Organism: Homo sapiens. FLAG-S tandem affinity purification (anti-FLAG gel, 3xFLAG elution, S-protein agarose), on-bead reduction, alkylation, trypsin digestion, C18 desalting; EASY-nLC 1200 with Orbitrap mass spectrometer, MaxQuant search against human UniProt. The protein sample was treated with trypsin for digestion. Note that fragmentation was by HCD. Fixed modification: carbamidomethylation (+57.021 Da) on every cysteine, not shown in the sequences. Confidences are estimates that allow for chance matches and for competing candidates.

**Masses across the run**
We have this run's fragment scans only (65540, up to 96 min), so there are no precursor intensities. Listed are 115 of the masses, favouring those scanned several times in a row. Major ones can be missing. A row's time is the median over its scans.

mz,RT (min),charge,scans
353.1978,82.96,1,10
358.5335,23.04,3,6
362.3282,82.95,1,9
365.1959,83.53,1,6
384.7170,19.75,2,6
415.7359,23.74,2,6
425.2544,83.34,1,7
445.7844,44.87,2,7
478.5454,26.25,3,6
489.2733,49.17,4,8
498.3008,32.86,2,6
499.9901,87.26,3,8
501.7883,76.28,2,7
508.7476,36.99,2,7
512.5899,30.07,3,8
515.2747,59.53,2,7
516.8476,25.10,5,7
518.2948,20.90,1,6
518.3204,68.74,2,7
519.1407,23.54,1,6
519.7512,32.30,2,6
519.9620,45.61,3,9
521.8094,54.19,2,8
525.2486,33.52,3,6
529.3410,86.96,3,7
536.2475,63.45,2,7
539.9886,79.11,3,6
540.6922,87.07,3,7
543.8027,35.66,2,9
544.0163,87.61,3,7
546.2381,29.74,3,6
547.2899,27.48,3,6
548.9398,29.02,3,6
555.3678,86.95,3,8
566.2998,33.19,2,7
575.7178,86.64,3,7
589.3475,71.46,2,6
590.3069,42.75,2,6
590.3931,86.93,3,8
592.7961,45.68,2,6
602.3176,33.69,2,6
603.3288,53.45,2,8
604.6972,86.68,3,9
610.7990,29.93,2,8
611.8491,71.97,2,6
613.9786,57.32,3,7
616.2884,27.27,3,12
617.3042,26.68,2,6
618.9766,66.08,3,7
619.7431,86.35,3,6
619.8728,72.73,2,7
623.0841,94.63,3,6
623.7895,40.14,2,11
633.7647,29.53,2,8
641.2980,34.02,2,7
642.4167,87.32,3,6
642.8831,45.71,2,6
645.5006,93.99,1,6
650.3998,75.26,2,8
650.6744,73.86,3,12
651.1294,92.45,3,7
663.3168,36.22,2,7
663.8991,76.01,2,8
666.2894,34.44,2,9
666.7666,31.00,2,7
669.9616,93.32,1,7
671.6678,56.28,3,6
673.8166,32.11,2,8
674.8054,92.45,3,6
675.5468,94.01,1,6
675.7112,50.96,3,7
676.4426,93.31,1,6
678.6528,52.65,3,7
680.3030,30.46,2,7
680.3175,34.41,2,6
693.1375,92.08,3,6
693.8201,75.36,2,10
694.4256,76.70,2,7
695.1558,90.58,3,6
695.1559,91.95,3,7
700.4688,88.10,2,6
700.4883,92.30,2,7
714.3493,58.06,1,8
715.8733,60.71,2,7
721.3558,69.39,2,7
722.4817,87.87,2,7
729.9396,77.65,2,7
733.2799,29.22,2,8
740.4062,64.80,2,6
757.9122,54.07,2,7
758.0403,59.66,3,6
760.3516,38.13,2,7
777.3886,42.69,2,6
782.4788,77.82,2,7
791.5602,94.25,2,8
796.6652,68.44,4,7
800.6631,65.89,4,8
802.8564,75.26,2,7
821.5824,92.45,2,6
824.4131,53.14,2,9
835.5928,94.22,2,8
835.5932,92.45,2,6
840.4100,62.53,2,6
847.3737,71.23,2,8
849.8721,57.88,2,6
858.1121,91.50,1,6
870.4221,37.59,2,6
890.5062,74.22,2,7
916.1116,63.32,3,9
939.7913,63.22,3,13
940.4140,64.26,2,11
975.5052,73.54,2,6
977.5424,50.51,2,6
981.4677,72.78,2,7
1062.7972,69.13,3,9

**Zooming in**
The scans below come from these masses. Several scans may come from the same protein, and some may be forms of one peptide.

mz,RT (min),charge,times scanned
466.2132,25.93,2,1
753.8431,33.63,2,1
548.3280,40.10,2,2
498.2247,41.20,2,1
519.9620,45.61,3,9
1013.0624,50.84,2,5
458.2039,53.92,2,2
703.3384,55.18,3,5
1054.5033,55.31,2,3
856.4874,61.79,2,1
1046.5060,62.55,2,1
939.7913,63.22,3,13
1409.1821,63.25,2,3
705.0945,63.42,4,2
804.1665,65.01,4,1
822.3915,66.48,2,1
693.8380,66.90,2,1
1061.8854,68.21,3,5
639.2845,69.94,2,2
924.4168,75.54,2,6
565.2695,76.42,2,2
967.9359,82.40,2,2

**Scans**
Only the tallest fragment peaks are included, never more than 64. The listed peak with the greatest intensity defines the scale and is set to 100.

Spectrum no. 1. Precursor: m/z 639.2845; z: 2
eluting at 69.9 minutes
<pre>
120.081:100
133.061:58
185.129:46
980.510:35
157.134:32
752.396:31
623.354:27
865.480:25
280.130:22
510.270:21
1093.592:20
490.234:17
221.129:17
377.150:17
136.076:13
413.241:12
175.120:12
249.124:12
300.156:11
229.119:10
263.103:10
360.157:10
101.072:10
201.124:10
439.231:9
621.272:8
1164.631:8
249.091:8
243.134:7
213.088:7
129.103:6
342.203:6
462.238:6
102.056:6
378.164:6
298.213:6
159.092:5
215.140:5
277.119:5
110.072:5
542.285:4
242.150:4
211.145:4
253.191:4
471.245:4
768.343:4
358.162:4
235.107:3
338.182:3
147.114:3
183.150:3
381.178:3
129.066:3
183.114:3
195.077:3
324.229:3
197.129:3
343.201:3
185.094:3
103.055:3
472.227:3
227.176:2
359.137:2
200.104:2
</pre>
Annotated peaks: 133.061 is y1+ +N; 280.130 is y2+ +F; 381.178 is y3+ +T; 249.091 is b2+ +M(+15.99)T; 377.150 is b3+ +Q; 490.234 is b4+ +I; 621.272 is b5+ +M; 768.343 is b6+ +F; 263.103 is y2-NH3+; 185.094 is b2-CH4SO+; 359.137 is b3-H2O+; 472.227 is b4-H2O+; 462.238 is a4+; 343.201 is internal TQI; 101.072 is imm Q; 102.056 is imm E; 120.081 is imm F
Call: M(+15.99)TQIMFETFN (99%)
From: Actin, cytoplasmic 2 (ACTG1, P63261) (or a close relative)

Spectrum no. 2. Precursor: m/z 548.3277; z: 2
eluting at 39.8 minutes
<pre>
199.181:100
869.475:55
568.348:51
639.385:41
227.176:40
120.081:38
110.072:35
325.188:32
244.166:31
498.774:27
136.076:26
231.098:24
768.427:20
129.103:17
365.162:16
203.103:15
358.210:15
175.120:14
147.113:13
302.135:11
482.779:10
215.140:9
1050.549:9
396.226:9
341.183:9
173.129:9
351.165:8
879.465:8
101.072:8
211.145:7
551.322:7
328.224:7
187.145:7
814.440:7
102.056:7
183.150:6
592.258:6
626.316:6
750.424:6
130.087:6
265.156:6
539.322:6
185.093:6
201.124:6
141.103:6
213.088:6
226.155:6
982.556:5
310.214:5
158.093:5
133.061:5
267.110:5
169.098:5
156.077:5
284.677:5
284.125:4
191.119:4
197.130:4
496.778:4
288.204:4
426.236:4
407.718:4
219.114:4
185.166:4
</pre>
Annotated peaks: 147.113 is y1+ +K; 244.166 is y2+ +P; 358.210 is y3+ +N; 568.348 is y5+ +PL; 284.677 is y5++; 639.385 is y6+ +A; 768.427 is y7+ +E; 869.475 is y8+ +T; 982.556 is y9+ +L; 227.176 is b2+ +LL; 328.224 is b3+ +T; 129.103 is y1-H2O+; 130.087 is y1-NH3+; 226.155 is y2-H2O+; 341.183 is y3-NH3+; 551.322 is y5-NH3+; 750.424 is y7-H2O+; 426.236 is y8-H2O++; 482.779 is y9-H2O++; 310.214 is b3-H2O+; 199.181 is a2+; 539.322 is prec-H2O++; 141.103 is internal AP-CO; 169.098 is internal AP; 183.150 is internal PL-CO; 187.145 is internal LT-CO; 197.130 is internal LT-H2O; 203.103 is internal TE-CO; 211.145 is internal PL; 213.088 is internal TE-H2O; 215.140 is internal LT; 231.098 is internal TE; 284.125 is internal TEA-H2O; 302.135 is internal TEA; 325.188 is internal PLN; 396.226 is internal APLN; 102.056 is imm E
Call: LLTEAPLNPK (99%)
From: Actin, cytoplasmic 2 (ACTG1, P63261) (or a close relative)

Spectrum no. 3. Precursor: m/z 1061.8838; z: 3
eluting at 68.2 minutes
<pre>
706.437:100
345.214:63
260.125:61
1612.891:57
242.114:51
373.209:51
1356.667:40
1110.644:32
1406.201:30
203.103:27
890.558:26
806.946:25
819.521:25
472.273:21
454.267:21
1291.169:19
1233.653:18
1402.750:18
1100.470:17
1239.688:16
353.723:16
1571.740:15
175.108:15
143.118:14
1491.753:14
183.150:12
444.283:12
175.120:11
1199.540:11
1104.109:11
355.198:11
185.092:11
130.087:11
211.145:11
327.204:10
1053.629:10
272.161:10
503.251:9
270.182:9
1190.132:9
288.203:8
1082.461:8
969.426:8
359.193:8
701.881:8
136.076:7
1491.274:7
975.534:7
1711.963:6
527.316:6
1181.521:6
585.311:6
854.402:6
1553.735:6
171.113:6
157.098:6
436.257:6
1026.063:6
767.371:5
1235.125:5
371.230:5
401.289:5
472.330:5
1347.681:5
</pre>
Annotated peaks: 175.120 is y1+ +R; 288.203 is y2+ +L; 401.289 is y3+ +I; 472.330 is y4+ +A; 706.437 is y6+ +PH; 353.723 is y6++; 819.521 is y7+ +L; 890.558 is y8+ +A; 1053.629 is y9+ +Y; 527.316 is y9++; 1110.644 is y10+ +G; 1239.688 is y11+ +E; 1402.750 is y12+ +Y; 701.881 is y12++; 1612.891 is y14+ +PI; 806.946 is y14++; 1711.963 is y15+ +V; 975.534 is y17++ +HT; 1026.063 is y18++ +T; 1104.109 is y20++ +GV; 1190.132 is y22++ +GD; 1233.653 is y23++ +S; 1291.169 is y24++ +D; 1406.201 is y26++ +VM; 1491.274 is y28++ +GI; 203.103 is b2+ +TT; 260.125 is b3+ +G; 373.209 is b4+ +I; 472.273 is b5+ +V; 1571.740 is b16+; 1356.667 is b26++; 345.214 is y6-NH3++; 1347.681 is y25-H2O++; 185.092 is b2-H2O+; 242.114 is b3-H2O+; 355.198 is b4-H2O+; 454.267 is b5-H2O+; 585.311 is b6-H2O+; 1553.735 is b16-H2O+; 175.108 is a2+; 444.283 is a5+; 143.118 is internal GI-CO; 157.098 is internal GV; 171.113 is internal GI; 183.150 is internal PI-CO; 211.145 is internal PI; 270.182 is internal GIV; 272.161 is internal TGI; 371.230 is internal TGIV; 503.251 is internal PIYE; 136.076 is imm Y
Call: TTGIVMDSGDGVTHTVPIYEGYALPHAILR (99%)
From: Actin, cytoplasmic 2 (ACTG1, P63261) (or a close relative)

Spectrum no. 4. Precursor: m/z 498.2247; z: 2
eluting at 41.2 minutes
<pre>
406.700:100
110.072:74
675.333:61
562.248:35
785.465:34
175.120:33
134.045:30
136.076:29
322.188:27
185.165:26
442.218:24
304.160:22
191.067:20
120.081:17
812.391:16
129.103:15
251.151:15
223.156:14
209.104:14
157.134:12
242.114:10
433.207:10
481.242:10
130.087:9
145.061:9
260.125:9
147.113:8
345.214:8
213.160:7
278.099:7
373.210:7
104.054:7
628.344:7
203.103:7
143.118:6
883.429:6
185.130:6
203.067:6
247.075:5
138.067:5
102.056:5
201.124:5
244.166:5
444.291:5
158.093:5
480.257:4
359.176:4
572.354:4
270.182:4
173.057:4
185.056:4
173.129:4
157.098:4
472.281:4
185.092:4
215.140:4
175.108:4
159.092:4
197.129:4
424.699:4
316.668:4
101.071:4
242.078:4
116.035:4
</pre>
Compared with scan 3, the neutral mass is about 2188.19 Da lighter. Shared peaks include that scan's b2+, b3+, b4+ and b5+.
Annotated peaks: 134.045 is y1+ +D; 191.067 is y2+ +G; 278.099 is y3+ +S; 203.103 is b2+ +TT; 260.125 is b3+ +G; 373.210 is b4+ +I; 472.281 is b5+ +V; 116.035 is y1-H2O+; 173.057 is y2-H2O+; 185.092 is b2-H2O+; 242.114 is b3-H2O+; 175.108 is a2+; 345.214 is a4+; 104.054 is imm M
Call: TTGIVMDSGD (90%)
From: Actin, cytoplasmic 2 (ACTG1, P63261) (or a close relative)

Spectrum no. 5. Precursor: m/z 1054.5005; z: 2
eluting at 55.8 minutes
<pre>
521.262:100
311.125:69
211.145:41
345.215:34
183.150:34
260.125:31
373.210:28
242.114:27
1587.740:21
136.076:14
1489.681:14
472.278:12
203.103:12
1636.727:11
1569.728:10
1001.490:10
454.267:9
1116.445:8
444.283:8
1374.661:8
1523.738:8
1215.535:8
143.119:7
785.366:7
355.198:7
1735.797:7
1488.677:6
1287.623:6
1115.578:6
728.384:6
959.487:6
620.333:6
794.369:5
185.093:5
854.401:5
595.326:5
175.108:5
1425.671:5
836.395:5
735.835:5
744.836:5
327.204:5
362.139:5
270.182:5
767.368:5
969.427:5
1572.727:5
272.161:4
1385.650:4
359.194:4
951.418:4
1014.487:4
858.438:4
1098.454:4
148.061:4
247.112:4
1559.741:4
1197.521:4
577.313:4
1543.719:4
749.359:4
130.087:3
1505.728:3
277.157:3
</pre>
Against scan 3, the neutral mass is about 1075.64 Da lighter. Shared peaks include scan 3's b2+, b3+, b4+ and b5+.
Annotated peaks: 148.061 is y1+ +E; 311.125 is y2+ +Y; 521.262 is y4+ +PI; 620.333 is y5+ +V; 858.438 is y7+ +HT; 959.487 is y8+ +T; 1115.578 is y10+ +GV; 1287.623 is y12+ +GD; 1374.661 is y13+ +S; 1489.681 is y14+ +D; 1636.727 is y15+ +M(+15.99); 1735.797 is y16+ +V; 203.103 is b2+ +TT; 260.125 is b3+ +G; 373.210 is b4+ +I; 472.278 is b5+ +V; 1488.677 is b15+; 744.836 is b15++; 1587.740 is b16+ +V; 794.369 is b16++; 1572.727 is y15-CH4SO+; 185.093 is b2-H2O+; 242.114 is b3-H2O+; 355.198 is b4-H2O+; 454.267 is b5-H2O+; 735.835 is b15-H2O++; 1523.738 is b16-CH4SO+; 1569.728 is b16-H2O+; 785.366 is b16-H2O++; 175.108 is a2+; 345.215 is a4+; 444.283 is a5+; 1559.741 is a16+; 183.150 is internal PI-CO; 211.145 is internal PI; 247.112 is internal VM(+15.99); 270.182 is internal GIV; 272.161 is internal TGI; 277.157 is internal IY; 362.139 is internal VM(+15.99)D; 136.076 is imm Y
Call: TTGIVM(+15.99)DSGDGVTHTVPIYE (99%)
From: Actin, cytoplasmic 2 (ACTG1, P63261) (or a close relative)

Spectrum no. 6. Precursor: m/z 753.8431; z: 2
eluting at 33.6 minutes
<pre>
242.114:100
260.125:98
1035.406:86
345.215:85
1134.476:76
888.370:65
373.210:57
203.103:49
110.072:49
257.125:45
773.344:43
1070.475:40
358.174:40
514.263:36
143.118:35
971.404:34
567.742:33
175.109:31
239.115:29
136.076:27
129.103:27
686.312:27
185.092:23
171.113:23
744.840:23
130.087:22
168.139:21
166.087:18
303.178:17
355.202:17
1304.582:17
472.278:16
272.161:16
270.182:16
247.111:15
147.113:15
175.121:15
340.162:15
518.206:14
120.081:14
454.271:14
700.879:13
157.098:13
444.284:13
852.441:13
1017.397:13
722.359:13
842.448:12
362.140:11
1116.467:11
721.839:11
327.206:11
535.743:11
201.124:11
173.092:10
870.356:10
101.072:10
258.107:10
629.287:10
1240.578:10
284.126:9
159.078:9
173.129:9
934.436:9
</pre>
Relative to scan 5, this peptide measures about 601.31 Da lighter. Recurring here: scan 5's b2+, b3+, b4+ and b5+. Moved by the same mass: scan 5's y7+ to 257.125 (y2+ here), y8+ to 358.174 (y3+ here), y10+ to 514.263 (y5+ here), y12+ to 686.312 (y7+ here), y13+ to 773.344 (y8+ here).
Annotated peaks: 257.125 is y2+ +HT; 358.174 is y3+ +T; 514.263 is y5+ +GV; 629.287 is y6+ +D; 686.312 is y7+ +G; 773.344 is y8+ +S; 888.370 is y9+ +D; 1035.406 is y10+ +M(+15.99); 518.206 is y10++; 1134.476 is y11+ +V; 567.742 is y11++; 1304.582 is y13+ +GI; 203.103 is b2+ +TT; 260.125 is b3+ +G; 373.210 is b4+ +I; 472.278 is b5+ +V; 239.115 is y2-H2O+; 340.162 is y3-H2O+; 870.356 is y9-H2O+; 971.404 is y10-CH4SO+; 1017.397 is y10-H2O+; 1070.475 is y11-CH4SO+; 1116.467 is y11-H2O+; 535.743 is y11-CH4SO++; 1240.578 is y13-CH4SO+; 185.092 is b2-H2O+; 242.114 is b3-H2O+; 355.202 is b4-H2O+; 454.271 is b5-H2O+; 175.109 is a2+; 345.215 is a4+; 444.284 is a5+; 721.839 is prec-CH4SO++; 744.840 is prec-H2O++; 129.103 is internal GV-CO; 143.118 is internal GI-CO; 157.098 is internal GV; 159.078 is internal TG; 171.113 is internal GI; 173.129 is internal VT-CO; 201.124 is internal VT; 247.111 is internal VM(+15.99); 270.182 is internal GIV; 272.161 is internal TGI; 362.140 is internal VM(+15.99)D; 110.072 is imm H
Call: TTGIVM(+15.99)DSGDGVTHT (99%)
From: Actin, cytoplasmic 2 (ACTG1, P63261) (or a close relative)

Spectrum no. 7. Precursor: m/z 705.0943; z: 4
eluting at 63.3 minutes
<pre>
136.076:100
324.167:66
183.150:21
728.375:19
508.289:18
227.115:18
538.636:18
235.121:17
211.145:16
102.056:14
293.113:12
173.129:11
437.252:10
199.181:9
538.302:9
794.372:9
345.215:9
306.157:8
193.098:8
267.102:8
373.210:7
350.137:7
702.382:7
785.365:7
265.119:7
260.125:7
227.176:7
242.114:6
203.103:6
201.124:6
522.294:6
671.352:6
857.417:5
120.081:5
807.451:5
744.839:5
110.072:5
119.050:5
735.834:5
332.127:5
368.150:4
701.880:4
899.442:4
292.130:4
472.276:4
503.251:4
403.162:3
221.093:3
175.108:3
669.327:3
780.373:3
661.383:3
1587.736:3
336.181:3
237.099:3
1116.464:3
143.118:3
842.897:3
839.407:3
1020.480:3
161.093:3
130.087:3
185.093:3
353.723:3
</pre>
Against scan 5, the neutral mass is about 709.36 Da heavier. Recurring here: that scan's b2+, b3+, b4+, b5+, b15++, b16+ and b16++. Moved by the same mass: scan 5's y1+ to 857.417 (y8+ here), y2+ to 1020.480 (y9+ here).
Annotated peaks: 227.115 is y2+ +HA; 324.167 is y3+ +P; 437.252 is y4+ +L; 508.289 is y5+ +A; 671.352 is y6+ +Y; 336.181 is y6++; 728.375 is y7+ +G; 857.417 is y8+ +E; 1020.480 is y9+ +Y; 203.103 is b2+ +TT; 260.125 is b3+ +G; 373.210 is b4+ +I; 472.276 is b5+ +V; 744.839 is b15++; 1587.736 is b16+ +V; 794.372 is b16++; 842.897 is b17++ +P; 899.442 is b18++ +I; 306.157 is y3-H2O+; 839.407 is y8-H2O+; 185.093 is b2-H2O+; 242.114 is b3-H2O+; 735.834 is b15-H2O++; 785.365 is b16-H2O++; 175.108 is a2+; 345.215 is a4+; 173.129 is internal VT-CO; 183.150 is internal PI-CO; 193.098 is internal GY-CO; 201.124 is internal VT; 211.145 is internal PI; 221.093 is internal GY; 235.121 is internal PH; 265.119 is internal YE-CO; 292.130 is internal GYA; 293.113 is internal YE; 332.127 is internal YEG-H2O; 350.137 is internal YEG; 503.251 is internal PIYE; 102.056 is imm E; 110.072 is imm H; 136.076 is imm Y
Call: TTGIVM(+15.99)DSGDGVTHTVPIYEGYALPHA (99%)
From: Actin, cytoplasmic 2 (ACTG1, P63261) (or a close relative)

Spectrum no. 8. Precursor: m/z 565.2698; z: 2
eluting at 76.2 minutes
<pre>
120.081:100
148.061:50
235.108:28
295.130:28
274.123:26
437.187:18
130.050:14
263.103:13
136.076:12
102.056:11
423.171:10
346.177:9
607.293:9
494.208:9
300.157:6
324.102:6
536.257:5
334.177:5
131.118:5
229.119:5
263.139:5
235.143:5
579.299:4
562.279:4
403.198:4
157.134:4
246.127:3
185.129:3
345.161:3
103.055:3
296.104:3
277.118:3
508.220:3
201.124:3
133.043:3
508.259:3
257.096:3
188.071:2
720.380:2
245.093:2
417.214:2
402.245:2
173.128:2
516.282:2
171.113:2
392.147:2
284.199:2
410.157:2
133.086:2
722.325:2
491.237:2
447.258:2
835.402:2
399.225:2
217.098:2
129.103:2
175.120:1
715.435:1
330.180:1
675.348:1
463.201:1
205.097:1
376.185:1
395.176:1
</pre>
Annotated peaks: 148.061 is y1+ +E; 295.130 is y2+ +F; 410.157 is y3+ +D; 274.123 is b2+ +LC; 437.187 is b3+ +Y; 536.257 is b4+ +V; 607.293 is b5+ +A; 720.380 is b6+ +L; 835.402 is b7+ +D; 130.050 is y1-H2O+; 277.118 is y2-H2O+; 392.147 is y3-H2O+; 246.127 is a2+; 508.259 is a4+; 579.299 is a5+; 157.134 is internal AL-CO; 171.113 is internal VA; 185.129 is internal AL; 201.124 is internal LD-CO; 229.119 is internal LD; 235.108 is internal DF-CO; 235.143 is internal YV-CO; 263.103 is internal DF; 263.139 is internal YV; 284.199 is internal VAL; 300.157 is internal ALD; 324.102 is internal CY; 334.177 is internal YVA; 376.185 is internal LDF; 399.225 is internal VALD; 423.171 is internal CYV; 494.208 is internal CYVA; 102.056 is imm E; 120.081 is imm F; 133.043 is imm C(cam); 136.076 is imm Y
Call: LCYVALDFE (99%)
From: Actin, cytoplasmic 2 (ACTG1, P63261) (or a close relative)

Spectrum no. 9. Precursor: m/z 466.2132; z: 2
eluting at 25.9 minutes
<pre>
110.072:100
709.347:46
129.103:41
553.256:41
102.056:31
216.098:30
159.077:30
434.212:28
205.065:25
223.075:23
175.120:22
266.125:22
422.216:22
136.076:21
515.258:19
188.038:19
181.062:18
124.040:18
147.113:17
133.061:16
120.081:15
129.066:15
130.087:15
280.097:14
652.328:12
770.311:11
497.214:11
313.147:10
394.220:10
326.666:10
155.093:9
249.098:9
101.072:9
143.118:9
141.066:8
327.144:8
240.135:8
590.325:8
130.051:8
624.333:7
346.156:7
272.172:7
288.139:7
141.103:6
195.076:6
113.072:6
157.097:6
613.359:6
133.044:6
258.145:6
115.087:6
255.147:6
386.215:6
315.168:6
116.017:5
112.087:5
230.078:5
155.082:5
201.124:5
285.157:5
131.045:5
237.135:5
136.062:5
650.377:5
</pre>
Annotated peaks: 223.075 is y2+ +M(+15.99)G; 280.097 is y3+ +G; 266.125 is b2+ +HQ; 422.216 is b4+ +GV; 553.256 is b5+ +M; 652.328 is b6+ +V; 326.666 is b6++; 709.347 is b7+ +G; 159.077 is y2-CH4SO+; 205.065 is y2-H2O+; 216.098 is y3-CH4SO+; 315.168 is y4-CH4SO+; 249.098 is b2-NH3+; 394.220 is a4+; 624.333 is a6+; 434.212 is prec-CH4SO++; 285.157 is internal QGV; 288.139 is internal GVM; 101.072 is imm Q; 110.072 is imm H
Call: HQGVMVGM(+15.99)G (99%)
From: Actin, cytoplasmic 2 (ACTG1, P63261) (or a close relative)

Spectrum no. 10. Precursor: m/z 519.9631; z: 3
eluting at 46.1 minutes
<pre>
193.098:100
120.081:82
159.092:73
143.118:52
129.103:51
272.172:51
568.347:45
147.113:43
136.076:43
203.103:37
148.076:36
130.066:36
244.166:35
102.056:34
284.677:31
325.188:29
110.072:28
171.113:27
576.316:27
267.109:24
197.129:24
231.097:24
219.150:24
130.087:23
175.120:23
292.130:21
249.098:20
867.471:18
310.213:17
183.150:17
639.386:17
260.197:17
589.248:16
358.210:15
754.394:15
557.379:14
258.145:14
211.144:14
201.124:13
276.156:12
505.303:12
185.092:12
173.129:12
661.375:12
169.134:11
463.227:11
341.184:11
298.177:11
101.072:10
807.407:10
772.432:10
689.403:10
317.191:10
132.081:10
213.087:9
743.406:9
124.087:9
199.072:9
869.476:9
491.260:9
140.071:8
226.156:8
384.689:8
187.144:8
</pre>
Relative to scan 2, the neutral mass is about 462.23 Da heavier. The peaks in common include that scan's y1+, y2+, y3+, y5+, y5++, y6+ and y8+. Shifted by that mass: scan 2's b2+ to 689.403 (b6+ here).
Annotated peaks: 147.113 is y1+ +K; 244.166 is y2+ +P; 358.210 is y3+ +N; 568.347 is y5+ +PL; 284.677 is y5++; 639.386 is y6+ +A; 869.476 is y8+ +TE; 267.109 is b2+ +EH; 463.227 is b4+ +PV; 576.316 is b5+ +L; 689.403 is b6+ +L; 129.103 is y1-H2O+; 130.087 is y1-NH3+; 226.156 is y2-H2O+; 341.184 is y3-NH3+; 249.098 is b2-H2O+; 772.432 is b7-H2O+; 102.056 is a1+; 310.213 is internal PVL; 325.188 is internal PLN; 110.072 is imm H
Call: EHPVLLTEAPLNPK (99%)
From: Actin, cytoplasmic 2 (ACTG1, P63261) (or a close relative)

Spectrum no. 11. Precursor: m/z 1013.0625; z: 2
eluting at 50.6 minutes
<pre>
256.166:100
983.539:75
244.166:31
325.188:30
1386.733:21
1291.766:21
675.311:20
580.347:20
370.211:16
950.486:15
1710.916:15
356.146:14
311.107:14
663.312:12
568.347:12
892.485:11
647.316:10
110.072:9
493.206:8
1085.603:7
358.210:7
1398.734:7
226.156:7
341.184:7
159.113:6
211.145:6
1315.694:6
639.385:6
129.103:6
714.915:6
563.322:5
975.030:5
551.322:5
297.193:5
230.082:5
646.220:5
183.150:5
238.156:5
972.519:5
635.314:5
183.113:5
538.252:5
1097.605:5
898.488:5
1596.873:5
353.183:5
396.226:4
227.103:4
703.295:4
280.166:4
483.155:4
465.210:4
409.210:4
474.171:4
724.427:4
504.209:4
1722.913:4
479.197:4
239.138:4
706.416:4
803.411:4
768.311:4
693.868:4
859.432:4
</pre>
Annotated peaks: 639.385 is y6+; 663.312 is b6+; 859.432 is b8+ +PV; 972.519 is b9+ +L; 1085.603 is b10+ +L; 1315.694 is b12+ +TE; 1386.733 is b13+ +A; 693.868 is b13++; 1596.873 is b15+ +PL; 1710.916 is b16+ +N; 297.193 is y3-H2O+; 635.314 is a6+; 110.072 is imm H
Call: VAPEEHPVLLTEAPLNPKA (90%)
From: Actin, cytoplasmic 2 (ACTG1, P63261) (or a close relative)

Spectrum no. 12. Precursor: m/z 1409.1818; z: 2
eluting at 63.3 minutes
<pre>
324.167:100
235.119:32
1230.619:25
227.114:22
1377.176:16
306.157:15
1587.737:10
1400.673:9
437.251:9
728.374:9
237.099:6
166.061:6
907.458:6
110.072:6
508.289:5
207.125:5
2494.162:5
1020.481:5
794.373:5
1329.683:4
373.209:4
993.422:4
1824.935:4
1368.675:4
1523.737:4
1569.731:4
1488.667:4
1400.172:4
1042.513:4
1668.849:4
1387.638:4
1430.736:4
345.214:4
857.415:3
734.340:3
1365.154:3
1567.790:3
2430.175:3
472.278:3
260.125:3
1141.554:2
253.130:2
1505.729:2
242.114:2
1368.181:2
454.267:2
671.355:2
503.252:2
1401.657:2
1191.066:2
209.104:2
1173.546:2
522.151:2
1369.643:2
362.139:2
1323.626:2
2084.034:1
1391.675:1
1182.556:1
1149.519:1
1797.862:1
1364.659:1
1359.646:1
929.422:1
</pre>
Same neutral mass as scan 7, at another charge and at about the same time. The peaks in common include scan 7's y2+, y3+, y4+, y5+, y6+, y7+, y8+ and y9+.
Annotated peaks: 227.114 is y2+ +HA; 324.167 is y3+ +P; 437.251 is y4+ +L; 508.289 is y5+ +A; 671.355 is y6+ +Y; 728.374 is y7+ +G; 857.415 is y8+ +E; 1020.481 is y9+ +Y; 1230.619 is y11+ +PI; 1329.683 is y12+ +V; 1430.736 is y13+ +T; 1567.790 is y14+ +H; 1668.849 is y15+ +T; 1824.935 is y17+ +GV; 1042.513 is y20++ +SGD; 1173.546 is y22++ +M(+15.99)D; 260.125 is b3+ +TTG; 373.209 is b4+ +I; 472.278 is b5+ +V; 734.340 is b7+ +M(+15.99)D; 993.422 is b10+ +SGD; 1149.519 is b12+ +GV; 1488.667 is b15+ +THT; 1587.737 is b16+ +V; 794.373 is b16++; 1797.862 is b18+ +PI; 1191.066 is b23++; 1364.659 is b26++ +LPH; 209.104 is y2-H2O+; 306.157 is y3-H2O+; 242.114 is b3-H2O+; 454.267 is b5-H2O+; 929.422 is b10-CH4SO+; 1323.626 is b14-CH4SO+; 1523.737 is b16-CH4SO+; 1569.731 is b16-H2O+; 2430.175 is b24-CH4SO+; 345.214 is a4+; 1377.176 is prec-CH4SO++; 1400.172 is prec-H2O++; 1400.673 is prec-NH3++; 207.125 is internal PH-CO; 235.119 is internal PH; 362.139 is internal VM(+15.99)D; 503.252 is internal PIYE; 110.072 is imm H; 1365.154 is b26++ 13C
Call: TTGIVM(+15.99)DSGDGVTHTVPIYEGYALPHA (99%)
From: Actin, cytoplasmic 2 (ACTG1, P63261) (or a close relative)

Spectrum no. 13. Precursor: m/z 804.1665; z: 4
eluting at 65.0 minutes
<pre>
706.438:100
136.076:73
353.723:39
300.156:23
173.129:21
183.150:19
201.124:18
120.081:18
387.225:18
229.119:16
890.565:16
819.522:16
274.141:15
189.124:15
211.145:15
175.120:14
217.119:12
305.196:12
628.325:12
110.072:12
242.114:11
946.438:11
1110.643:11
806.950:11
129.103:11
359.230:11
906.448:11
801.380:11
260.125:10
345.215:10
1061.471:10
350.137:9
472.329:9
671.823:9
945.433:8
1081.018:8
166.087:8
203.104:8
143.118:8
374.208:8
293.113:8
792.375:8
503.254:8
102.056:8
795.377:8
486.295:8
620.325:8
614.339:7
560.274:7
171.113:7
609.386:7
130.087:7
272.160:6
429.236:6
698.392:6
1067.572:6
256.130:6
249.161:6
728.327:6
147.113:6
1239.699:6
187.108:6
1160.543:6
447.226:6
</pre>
Annotated peaks: no assignments
Call: no peptide assigned

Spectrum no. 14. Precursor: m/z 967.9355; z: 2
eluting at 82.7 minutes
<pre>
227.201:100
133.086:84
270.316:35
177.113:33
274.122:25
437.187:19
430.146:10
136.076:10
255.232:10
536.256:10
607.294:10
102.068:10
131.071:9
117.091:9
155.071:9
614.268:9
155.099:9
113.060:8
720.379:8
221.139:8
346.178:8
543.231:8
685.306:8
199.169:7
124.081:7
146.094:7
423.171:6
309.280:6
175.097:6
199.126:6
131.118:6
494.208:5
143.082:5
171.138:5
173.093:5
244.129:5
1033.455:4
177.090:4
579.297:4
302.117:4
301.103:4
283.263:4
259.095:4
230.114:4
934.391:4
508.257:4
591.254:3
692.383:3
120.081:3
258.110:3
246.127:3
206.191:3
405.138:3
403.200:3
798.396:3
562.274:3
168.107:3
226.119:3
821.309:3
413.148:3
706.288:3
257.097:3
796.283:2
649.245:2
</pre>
Compared with scan 8, this peptide measures about 805.33 Da heavier. Recurring here: that scan's b2+, b3+, b4+, b5+ and b6+.
Annotated peaks: 177.090 is y2+ +AS; 274.122 is b2+ +LC; 437.187 is b3+ +Y; 536.256 is b4+ +V; 607.294 is b5+ +A; 720.379 is b6+ +L; 230.114 is y3-H2O+; 246.127 is a2+; 579.297 is a5+; 692.383 is a6+; 120.081 is imm F; 136.076 is imm Y
Call: LCYVALDFEQEM(+15.99)ATAAS (80%)
From: Actin, cytoplasmic 2 (ACTG1, P63261) (or a close relative), if the peptide is right

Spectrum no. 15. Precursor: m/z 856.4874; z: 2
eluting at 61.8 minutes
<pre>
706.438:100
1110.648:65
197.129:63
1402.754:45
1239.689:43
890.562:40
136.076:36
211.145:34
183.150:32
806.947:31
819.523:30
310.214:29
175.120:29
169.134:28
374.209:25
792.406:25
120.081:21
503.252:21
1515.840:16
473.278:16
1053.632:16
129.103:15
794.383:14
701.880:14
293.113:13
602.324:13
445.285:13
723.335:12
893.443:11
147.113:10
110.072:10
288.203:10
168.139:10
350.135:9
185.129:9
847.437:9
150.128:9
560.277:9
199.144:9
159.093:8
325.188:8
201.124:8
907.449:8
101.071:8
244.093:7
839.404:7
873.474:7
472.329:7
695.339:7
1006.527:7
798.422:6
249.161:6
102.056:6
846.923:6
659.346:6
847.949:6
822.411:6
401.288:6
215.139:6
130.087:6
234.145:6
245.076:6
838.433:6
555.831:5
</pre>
Relative to scan 3, this peptide measures about 1471.67 Da lighter. Recurring here: scan 3's y7+, y8+, y9+, y10+, y11+, y12+, y12++ and y14++.
Annotated peaks: 175.120 is y1+ +R; 288.203 is y2+ +L; 401.288 is y3+ +I; 472.329 is y4+ +A; 706.438 is y6+ +PH; 819.523 is y7+ +L; 890.562 is y8+ +A; 1053.632 is y9+ +Y; 1110.648 is y10+ +G; 555.831 is y10++; 1239.689 is y11+ +E; 1402.754 is y12+ +Y; 701.880 is y12++; 1515.840 is y13+ +I; 806.947 is y14++ +P; 197.129 is b2+ +VP; 310.214 is b3+ +I; 473.278 is b4+ +Y; 602.324 is b5+ +E; 659.346 is b6+ +G; 822.411 is b7+ +Y; 893.443 is b8+ +A; 1006.527 is b9+ +L; 169.134 is a2+; 445.285 is a4+; 183.150 is internal PI-CO; 185.129 is internal AL; 211.145 is internal PI; 293.113 is internal YE; 350.135 is internal YEG; 374.209 is internal PIY; 503.252 is internal PIYE; 560.277 is internal PIYEG; 723.335 is internal PIYEGY; 102.056 is imm E; 110.072 is imm H; 136.076 is imm Y
Call: VPIYEGYALPHAILR (99%)
From: Actin, cytoplasmic 2 (ACTG1, P63261) (or a close relative)

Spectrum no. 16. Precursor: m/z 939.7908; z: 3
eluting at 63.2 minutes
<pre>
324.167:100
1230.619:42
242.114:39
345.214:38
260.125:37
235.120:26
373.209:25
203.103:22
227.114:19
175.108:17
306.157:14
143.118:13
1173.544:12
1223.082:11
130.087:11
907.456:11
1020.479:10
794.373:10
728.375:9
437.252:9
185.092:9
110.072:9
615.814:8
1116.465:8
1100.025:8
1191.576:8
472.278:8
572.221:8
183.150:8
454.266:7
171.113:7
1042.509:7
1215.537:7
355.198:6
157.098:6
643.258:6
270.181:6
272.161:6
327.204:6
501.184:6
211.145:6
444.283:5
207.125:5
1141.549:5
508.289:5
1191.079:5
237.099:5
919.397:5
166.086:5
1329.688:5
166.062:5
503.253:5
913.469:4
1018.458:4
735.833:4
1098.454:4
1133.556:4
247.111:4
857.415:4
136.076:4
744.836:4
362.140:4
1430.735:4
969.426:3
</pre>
The same neutral mass as scan 12, in a different charge state and at about the same time. The peaks in common include scan 12's y7+, y8+, y9+, y11+, y12+, y13+, y20++ and y22++.
Annotated peaks: 227.114 is y2+ +HA; 324.167 is y3+ +P; 437.252 is y4+ +L; 508.289 is y5+ +A; 728.375 is y7+ +GY; 857.415 is y8+ +E; 1020.479 is y9+ +Y; 1133.556 is y10+ +I; 1230.619 is y11+ +P; 615.814 is y11++; 1329.688 is y12+ +V; 1430.735 is y13+ +T; 1042.509 is y20++; 1100.025 is y21++ +D; 1173.544 is y22++ +M(+15.99); 1223.082 is y23++ +V; 203.103 is b2+ +TT; 260.125 is b3+ +G; 373.209 is b4+ +I; 472.278 is b5+ +V; 744.836 is b15++; 794.373 is b16++ +V; 306.157 is y3-H2O+; 1141.549 is y22-CH4SO++; 1191.079 is y23-CH4SO++; 185.092 is b2-H2O+; 242.114 is b3-H2O+; 355.198 is b4-H2O+; 454.266 is b5-H2O+; 735.833 is b15-H2O++; 175.108 is a2+; 345.214 is a4+; 444.283 is a5+; 143.118 is internal GI-CO; 157.098 is internal GV; 171.113 is internal GI; 183.150 is internal PI-CO; 207.125 is internal PH-CO; 211.145 is internal PI; 235.120 is internal PH; 247.111 is internal VM(+15.99); 270.181 is internal GIV; 272.161 is internal TGI; 362.140 is internal VM(+15.99)D; 503.253 is internal PIYE; 110.072 is imm H; 136.076 is imm Y; 1191.576 is y23-CH4SO++ 13C
Call: TTGIVM(+15.99)DSGDGVTHTVPIYEGYALPHA (99%)
From: Actin, cytoplasmic 2 (ACTG1, P63261) (or a close relative)

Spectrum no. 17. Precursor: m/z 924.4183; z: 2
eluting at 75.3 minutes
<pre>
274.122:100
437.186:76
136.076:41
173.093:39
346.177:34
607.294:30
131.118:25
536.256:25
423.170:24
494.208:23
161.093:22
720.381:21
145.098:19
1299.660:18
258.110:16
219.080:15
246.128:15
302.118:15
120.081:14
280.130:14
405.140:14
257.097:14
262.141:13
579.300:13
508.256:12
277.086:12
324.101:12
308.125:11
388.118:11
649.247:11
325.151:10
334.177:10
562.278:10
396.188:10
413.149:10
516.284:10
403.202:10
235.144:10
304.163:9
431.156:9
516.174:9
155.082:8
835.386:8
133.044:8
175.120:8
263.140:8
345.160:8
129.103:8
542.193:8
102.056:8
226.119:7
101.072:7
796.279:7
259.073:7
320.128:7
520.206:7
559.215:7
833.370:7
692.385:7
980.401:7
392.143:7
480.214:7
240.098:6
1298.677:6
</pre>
Relative to scan 8, this peptide measures about 718.30 Da heavier. Recurring here: that scan's b2+, b3+, b4+, b5+ and b6+.
Annotated peaks: 161.093 is y2+ +AA; 262.141 is y3+ +T; 480.214 is y5+ +M(+15.99)A; 274.122 is b2+ +LC; 437.186 is b3+ +Y; 536.256 is b4+ +V; 607.294 is b5+ +A; 720.381 is b6+ +L; 246.128 is a2+; 579.300 is a5+; 692.385 is a6+; 302.118 is internal M(+15.99)AT-H2O; 320.128 is internal M(+15.99)AT; 334.177 is internal YVA; 392.143 is internal DFE; 423.170 is internal CYV; 494.208 is internal CYVA; 520.206 is internal DFEQ; 101.072 is imm Q; 102.056 is imm E; 120.081 is imm F; 133.044 is imm C(cam); 136.076 is imm Y
Call: LCYVALDFEQEM(+15.99)ATAA (99%)
From: Actin, cytoplasmic 2 (ACTG1, P63261) (or a close relative)

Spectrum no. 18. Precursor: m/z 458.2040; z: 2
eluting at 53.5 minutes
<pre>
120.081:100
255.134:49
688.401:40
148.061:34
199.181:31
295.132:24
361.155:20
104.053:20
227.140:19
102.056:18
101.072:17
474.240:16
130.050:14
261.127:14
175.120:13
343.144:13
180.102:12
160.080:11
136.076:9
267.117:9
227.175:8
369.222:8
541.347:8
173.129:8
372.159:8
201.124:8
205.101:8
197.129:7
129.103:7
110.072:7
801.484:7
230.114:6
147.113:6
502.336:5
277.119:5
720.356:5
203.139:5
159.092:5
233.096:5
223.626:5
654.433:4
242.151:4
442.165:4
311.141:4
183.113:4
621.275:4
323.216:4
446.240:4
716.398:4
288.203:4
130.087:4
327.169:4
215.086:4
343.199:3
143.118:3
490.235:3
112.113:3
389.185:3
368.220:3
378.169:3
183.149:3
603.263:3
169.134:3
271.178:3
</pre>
Annotated peaks: 148.061 is y1+ +E; 295.132 is y2+ +F; 442.165 is y3+ +M(+15.99); 233.096 is b2+ +MT; 361.155 is b3+ +Q; 474.240 is b4+ +I; 621.275 is b5+ +M(+15.99); 130.050 is y1-H2O+; 277.119 is y2-H2O+; 378.169 is y3-CH4SO+; 720.356 is y6-CH4SO+; 215.086 is b2-H2O+; 343.144 is b3-H2O+; 603.263 is b5-H2O+; 205.101 is a2+; 343.199 is internal TQI; 389.185 is internal QIM(+15.99); 490.235 is internal TQIM(+15.99); 101.072 is imm Q; 102.056 is imm E; 104.053 is imm M; 120.081 is imm F
Call: MTQIM(+15.99)FE (99%)
From: Actin, cytoplasmic 2 (ACTG1, P63261) (or a close relative)

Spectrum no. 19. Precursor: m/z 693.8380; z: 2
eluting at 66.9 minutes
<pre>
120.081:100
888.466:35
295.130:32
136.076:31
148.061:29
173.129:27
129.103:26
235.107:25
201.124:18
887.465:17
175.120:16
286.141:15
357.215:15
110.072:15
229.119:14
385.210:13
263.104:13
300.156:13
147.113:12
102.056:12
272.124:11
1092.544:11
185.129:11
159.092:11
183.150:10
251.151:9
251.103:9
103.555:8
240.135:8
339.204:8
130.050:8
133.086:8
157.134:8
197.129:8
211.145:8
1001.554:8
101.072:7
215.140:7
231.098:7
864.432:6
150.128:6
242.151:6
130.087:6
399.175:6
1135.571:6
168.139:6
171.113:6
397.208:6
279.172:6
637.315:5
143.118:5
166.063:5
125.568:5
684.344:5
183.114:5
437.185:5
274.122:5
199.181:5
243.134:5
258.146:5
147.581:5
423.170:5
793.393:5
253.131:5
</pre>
Relative to scan 8, this peptide measures about 257.14 Da heavier. Recurring here: scan 8's y1+ and y2+. Shifted by that mass: scan 8's b4+ to 793.393 (b6+ here), b5+ to 864.432 (b7+ here), b7+ to 1092.544 (b9+ here).
Annotated peaks: 148.061 is y1+ +E; 295.130 is y2+ +F; 258.146 is b2+ +EK; 793.393 is b6+; 864.432 is b7+ +A; 1092.544 is b9+ +LD; 130.050 is y1-H2O+; 240.135 is b2-H2O+; 102.056 is a1+; 300.156 is internal ALD; 423.170 is internal CYV; 437.185 is internal LCY; 120.081 is imm F; 136.076 is imm Y
Call: EKLCYVALDFE (98%)
From: Actin, cytoplasmic 2 (ACTG1, P63261) (or a close relative)

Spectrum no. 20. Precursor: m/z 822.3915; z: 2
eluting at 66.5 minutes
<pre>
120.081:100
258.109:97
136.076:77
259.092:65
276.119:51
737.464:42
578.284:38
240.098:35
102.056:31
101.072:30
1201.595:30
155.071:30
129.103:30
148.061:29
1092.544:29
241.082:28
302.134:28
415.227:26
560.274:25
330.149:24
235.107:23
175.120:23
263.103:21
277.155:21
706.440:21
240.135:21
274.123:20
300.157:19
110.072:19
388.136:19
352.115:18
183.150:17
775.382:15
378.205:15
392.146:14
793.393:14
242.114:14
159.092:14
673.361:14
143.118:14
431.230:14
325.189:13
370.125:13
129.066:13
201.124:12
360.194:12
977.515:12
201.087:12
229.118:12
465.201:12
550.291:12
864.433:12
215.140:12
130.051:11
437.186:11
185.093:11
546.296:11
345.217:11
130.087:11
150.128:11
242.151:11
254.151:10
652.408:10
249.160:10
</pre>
Compared with scan 19, this peptide measures about 257.11 Da heavier. Shared peaks include scan 19's b6+, b7+, b9+ and y1+.
Annotated peaks: 148.061 is y1+ +E; 276.119 is y2+ +Q; 793.393 is b6+; 864.433 is b7+ +A; 977.515 is b8+ +L; 1092.544 is b9+ +D; 130.051 is y1-H2O+; 258.109 is y2-H2O+; 259.092 is y2-NH3+; 388.136 is y3-NH3+; 240.135 is b2-H2O+; 775.382 is b6-H2O+; 102.056 is a1+; 300.157 is internal ALD; 392.146 is internal DFE; 437.186 is internal LCY; 101.072 is imm Q; 120.081 is imm F; 136.076 is imm Y
Call: EKLCYVALDFEQE (99%)
From: Actin, cytoplasmic 2 (ACTG1, P63261) (or a close relative)

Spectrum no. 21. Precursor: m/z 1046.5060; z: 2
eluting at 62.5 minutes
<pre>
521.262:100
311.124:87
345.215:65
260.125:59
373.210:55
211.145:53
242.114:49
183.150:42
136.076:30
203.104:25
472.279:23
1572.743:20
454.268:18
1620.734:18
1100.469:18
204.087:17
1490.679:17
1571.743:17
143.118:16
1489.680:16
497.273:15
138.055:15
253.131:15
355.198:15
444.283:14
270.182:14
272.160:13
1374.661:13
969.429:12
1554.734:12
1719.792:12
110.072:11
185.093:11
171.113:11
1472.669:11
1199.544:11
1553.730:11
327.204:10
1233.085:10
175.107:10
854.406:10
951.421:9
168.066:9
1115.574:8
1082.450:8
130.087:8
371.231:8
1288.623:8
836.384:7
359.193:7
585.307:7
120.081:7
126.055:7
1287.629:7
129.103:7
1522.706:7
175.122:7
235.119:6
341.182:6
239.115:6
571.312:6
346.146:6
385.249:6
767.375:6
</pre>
Against scan 5, this peptide measures about 15.99 Da lighter. Shared peaks include that scan's b4+, b5+, y2+, y4+, y10+, y12+, y13+ and y14+. Moved by the same mass: scan 5's b15+ to 1472.669, b16+ to 1571.743, y15+ to 1620.734, y16+ to 1719.792.
Annotated peaks: 311.124 is y2+ +YE; 521.262 is y4+ +PI; 1115.574 is y10+; 1287.629 is y12+ +GD; 1374.661 is y13+ +S; 1489.680 is y14+ +D; 1620.734 is y15+ +M; 1719.792 is y16+ +V; 203.104 is b2+ +TT; 260.125 is b3+ +G; 373.210 is b4+ +I; 472.279 is b5+ +V; 1472.669 is b15+; 1571.743 is b16+ +V; 185.093 is b2-H2O+; 242.114 is b3-H2O+; 355.198 is b4-H2O+; 454.268 is b5-H2O+; 585.307 is b6-H2O+; 1553.730 is b16-H2O+; 175.107 is a2+; 345.215 is a4+; 444.283 is a5+; 143.118 is internal GI-CO; 171.113 is internal GI; 183.150 is internal PI-CO; 211.145 is internal PI; 239.115 is internal TH; 270.182 is internal GIV; 272.160 is internal TGI; 346.146 is internal VMD; 371.231 is internal TGIV; 110.072 is imm H; 136.076 is imm Y; 1288.623 is y12+ 13C; 1490.679 is y14+ 13C; 1554.734 is b16-H2O+ 13C; 1572.743 is b16+ 13C
Call: TTGIVMDSGDGVTHTVPIYE (99%)
From: Actin, cytoplasmic 2 (ACTG1, P63261) (or a close relative)

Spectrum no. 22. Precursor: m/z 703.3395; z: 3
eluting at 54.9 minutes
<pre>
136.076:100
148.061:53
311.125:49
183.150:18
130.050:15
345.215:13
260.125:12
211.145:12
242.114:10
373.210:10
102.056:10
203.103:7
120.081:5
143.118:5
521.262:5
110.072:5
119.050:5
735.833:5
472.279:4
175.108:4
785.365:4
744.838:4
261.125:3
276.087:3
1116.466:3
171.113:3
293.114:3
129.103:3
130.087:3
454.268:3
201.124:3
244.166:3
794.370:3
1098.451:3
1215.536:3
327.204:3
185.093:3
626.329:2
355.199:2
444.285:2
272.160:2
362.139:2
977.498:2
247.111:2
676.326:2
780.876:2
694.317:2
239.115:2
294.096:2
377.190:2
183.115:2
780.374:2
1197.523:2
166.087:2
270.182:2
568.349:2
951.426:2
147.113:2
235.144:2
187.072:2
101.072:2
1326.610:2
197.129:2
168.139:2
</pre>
Same neutral mass as scan 5, in a different charge state. The peaks in common include scan 5's b3+, b4+, b5+, b15++, b16++, y1+, y2+ and y4+.
Annotated peaks: 148.061 is y1+ +E; 311.125 is y2+ +Y; 521.262 is y4+ +PI; 203.103 is b2+ +TT; 260.125 is b3+ +G; 373.210 is b4+ +I; 472.279 is b5+ +V; 694.317 is b14++; 744.838 is b15++ +T; 794.370 is b16++ +V; 130.050 is y1-H2O+; 293.114 is y2-H2O+; 185.093 is b2-H2O+; 242.114 is b3-H2O+; 355.199 is b4-H2O+; 454.268 is b5-H2O+; 735.833 is b15-H2O++; 785.365 is b16-H2O++; 175.108 is a2+; 345.215 is a4+; 444.285 is a5+; 143.118 is internal GI-CO; 171.113 is internal GI; 183.115 is internal VT-H2O; 183.150 is internal PI-CO; 197.129 is internal VP; 201.124 is internal VT; 211.145 is internal PI; 239.115 is internal TH; 247.111 is internal VM(+15.99); 270.182 is internal GIV; 272.160 is internal TGI; 362.139 is internal VM(+15.99)D; 102.056 is imm E; 110.072 is imm H; 136.076 is imm Y
Call: TTGIVM(+15.99)DSGDGVTHTVPIYE (90%)
From: Actin, cytoplasmic 2 (ACTG1, P63261) (or a close relative)

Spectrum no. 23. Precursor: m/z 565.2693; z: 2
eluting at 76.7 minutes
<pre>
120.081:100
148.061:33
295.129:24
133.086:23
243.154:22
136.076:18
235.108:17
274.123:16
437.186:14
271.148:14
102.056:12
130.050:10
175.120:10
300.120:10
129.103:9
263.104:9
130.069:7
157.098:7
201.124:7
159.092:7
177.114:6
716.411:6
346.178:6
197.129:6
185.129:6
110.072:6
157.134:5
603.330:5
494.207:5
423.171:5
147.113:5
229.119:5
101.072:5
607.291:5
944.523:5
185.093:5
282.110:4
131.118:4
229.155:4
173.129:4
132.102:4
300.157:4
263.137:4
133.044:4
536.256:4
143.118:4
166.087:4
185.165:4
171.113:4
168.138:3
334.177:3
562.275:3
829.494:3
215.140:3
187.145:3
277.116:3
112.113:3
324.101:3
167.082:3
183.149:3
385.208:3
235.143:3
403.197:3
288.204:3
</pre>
The same precursor as scan 8. Recurring here: scan 8's b2+, b3+, b4+, b5+, y1+ and y2+.
Annotated peaks: 148.061 is y1+ +E; 295.129 is y2+ +F; 274.123 is b2+ +LC; 437.186 is b3+ +Y; 536.256 is b4+ +V; 607.291 is b5+ +A; 130.050 is y1-H2O+; 277.116 is y2-H2O+; 143.118 is internal VA-CO; 157.134 is internal AL-CO; 171.113 is internal VA; 185.129 is internal AL; 201.124 is internal LD-CO; 229.119 is internal LD; 235.108 is internal DF-CO; 235.143 is internal YV-CO; 263.104 is internal DF; 263.137 is internal YV; 300.157 is internal ALD; 324.101 is internal CY; 334.177 is internal YVA; 423.171 is internal CYV; 494.207 is internal CYVA; 102.056 is imm E; 120.081 is imm F; 133.044 is imm C(cam); 136.076 is imm Y
Call: LCYVALDFE (99%)
From: Actin, cytoplasmic 2 (ACTG1, P63261) (or a close relative)

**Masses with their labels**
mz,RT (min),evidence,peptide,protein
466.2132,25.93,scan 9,HQGVMVGM(+15.99)G,ACTG1 (or a close relative)
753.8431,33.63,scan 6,TTGIVM(+15.99)DSGDGVTHT,ACTG1 (or a close relative)
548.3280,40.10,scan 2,LLTEAPLNPK,ACTG1 (or a close relative)
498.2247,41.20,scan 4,TTGIVMDSGD,ACTG1 (or a close relative)
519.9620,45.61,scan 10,EHPVLLTEAPLNPK,ACTG1 (or a close relative)
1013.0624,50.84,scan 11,VAPEEHPVLLTEAPLNPKA,ACTG1 (or a close relative)
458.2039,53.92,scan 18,MTQIM(+15.99)FE,ACTG1 (or a close relative)
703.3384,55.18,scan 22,TTGIVM(+15.99)DSGDGVTHTVPIYE,ACTG1 (or a close relative)
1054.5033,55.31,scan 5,TTGIVM(+15.99)DSGDGVTHTVPIYE,ACTG1 (or a close relative)
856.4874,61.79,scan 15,VPIYEGYALPHAILR,ACTG1 (or a close relative)
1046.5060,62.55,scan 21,TTGIVMDSGDGVTHTVPIYE,ACTG1 (or a close relative)
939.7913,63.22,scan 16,TTGIVM(+15.99)DSGDGVTHTVPIYEGYALPHA,ACTG1 (or a close relative)
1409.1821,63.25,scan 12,TTGIVM(+15.99)DSGDGVTHTVPIYEGYALPHA,ACTG1 (or a close relative)
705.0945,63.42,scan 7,TTGIVM(+15.99)DSGDGVTHTVPIYEGYALPHA,ACTG1 (or a close relative)
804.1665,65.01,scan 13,unknown,-
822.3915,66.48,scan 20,EKLCYVALDFEQE,ACTG1 (or a close relative)
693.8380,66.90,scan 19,EKLCYVALDFE,ACTG1 (or a close relative)
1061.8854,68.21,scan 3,TTGIVMDSGDGVTHTVPIYEGYALPHAILR,ACTG1 (or a close relative)
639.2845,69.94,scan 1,M(+15.99)TQIMFETFN,ACTG1 (or a close relative)
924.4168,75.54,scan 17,LCYVALDFEQEM(+15.99)ATAA,ACTG1 (or a close relative)
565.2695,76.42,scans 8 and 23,LCYVALDFE,ACTG1 (or a close relative)
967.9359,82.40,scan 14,LCYVALDFEQEM(+15.99)ATAAS (uncertain),"ACTG1 (or a close relative), if the peptide is right"

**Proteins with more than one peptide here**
- Scans 1, 2, 3, 4, 5, 6, 7, 8, 9, 10, 11, 12, 15, 16, 17, 18, 19, 20, 21, 22 and 23: 16 peptides of Actin, cytoplasmic 2 (ACTG1, P63261). These scans cover residues 40-48, 96-114, 119-128, 148-177 and 214-231 of its 375 residues. Each could also come from a close relative. Scan 14 may belong here too.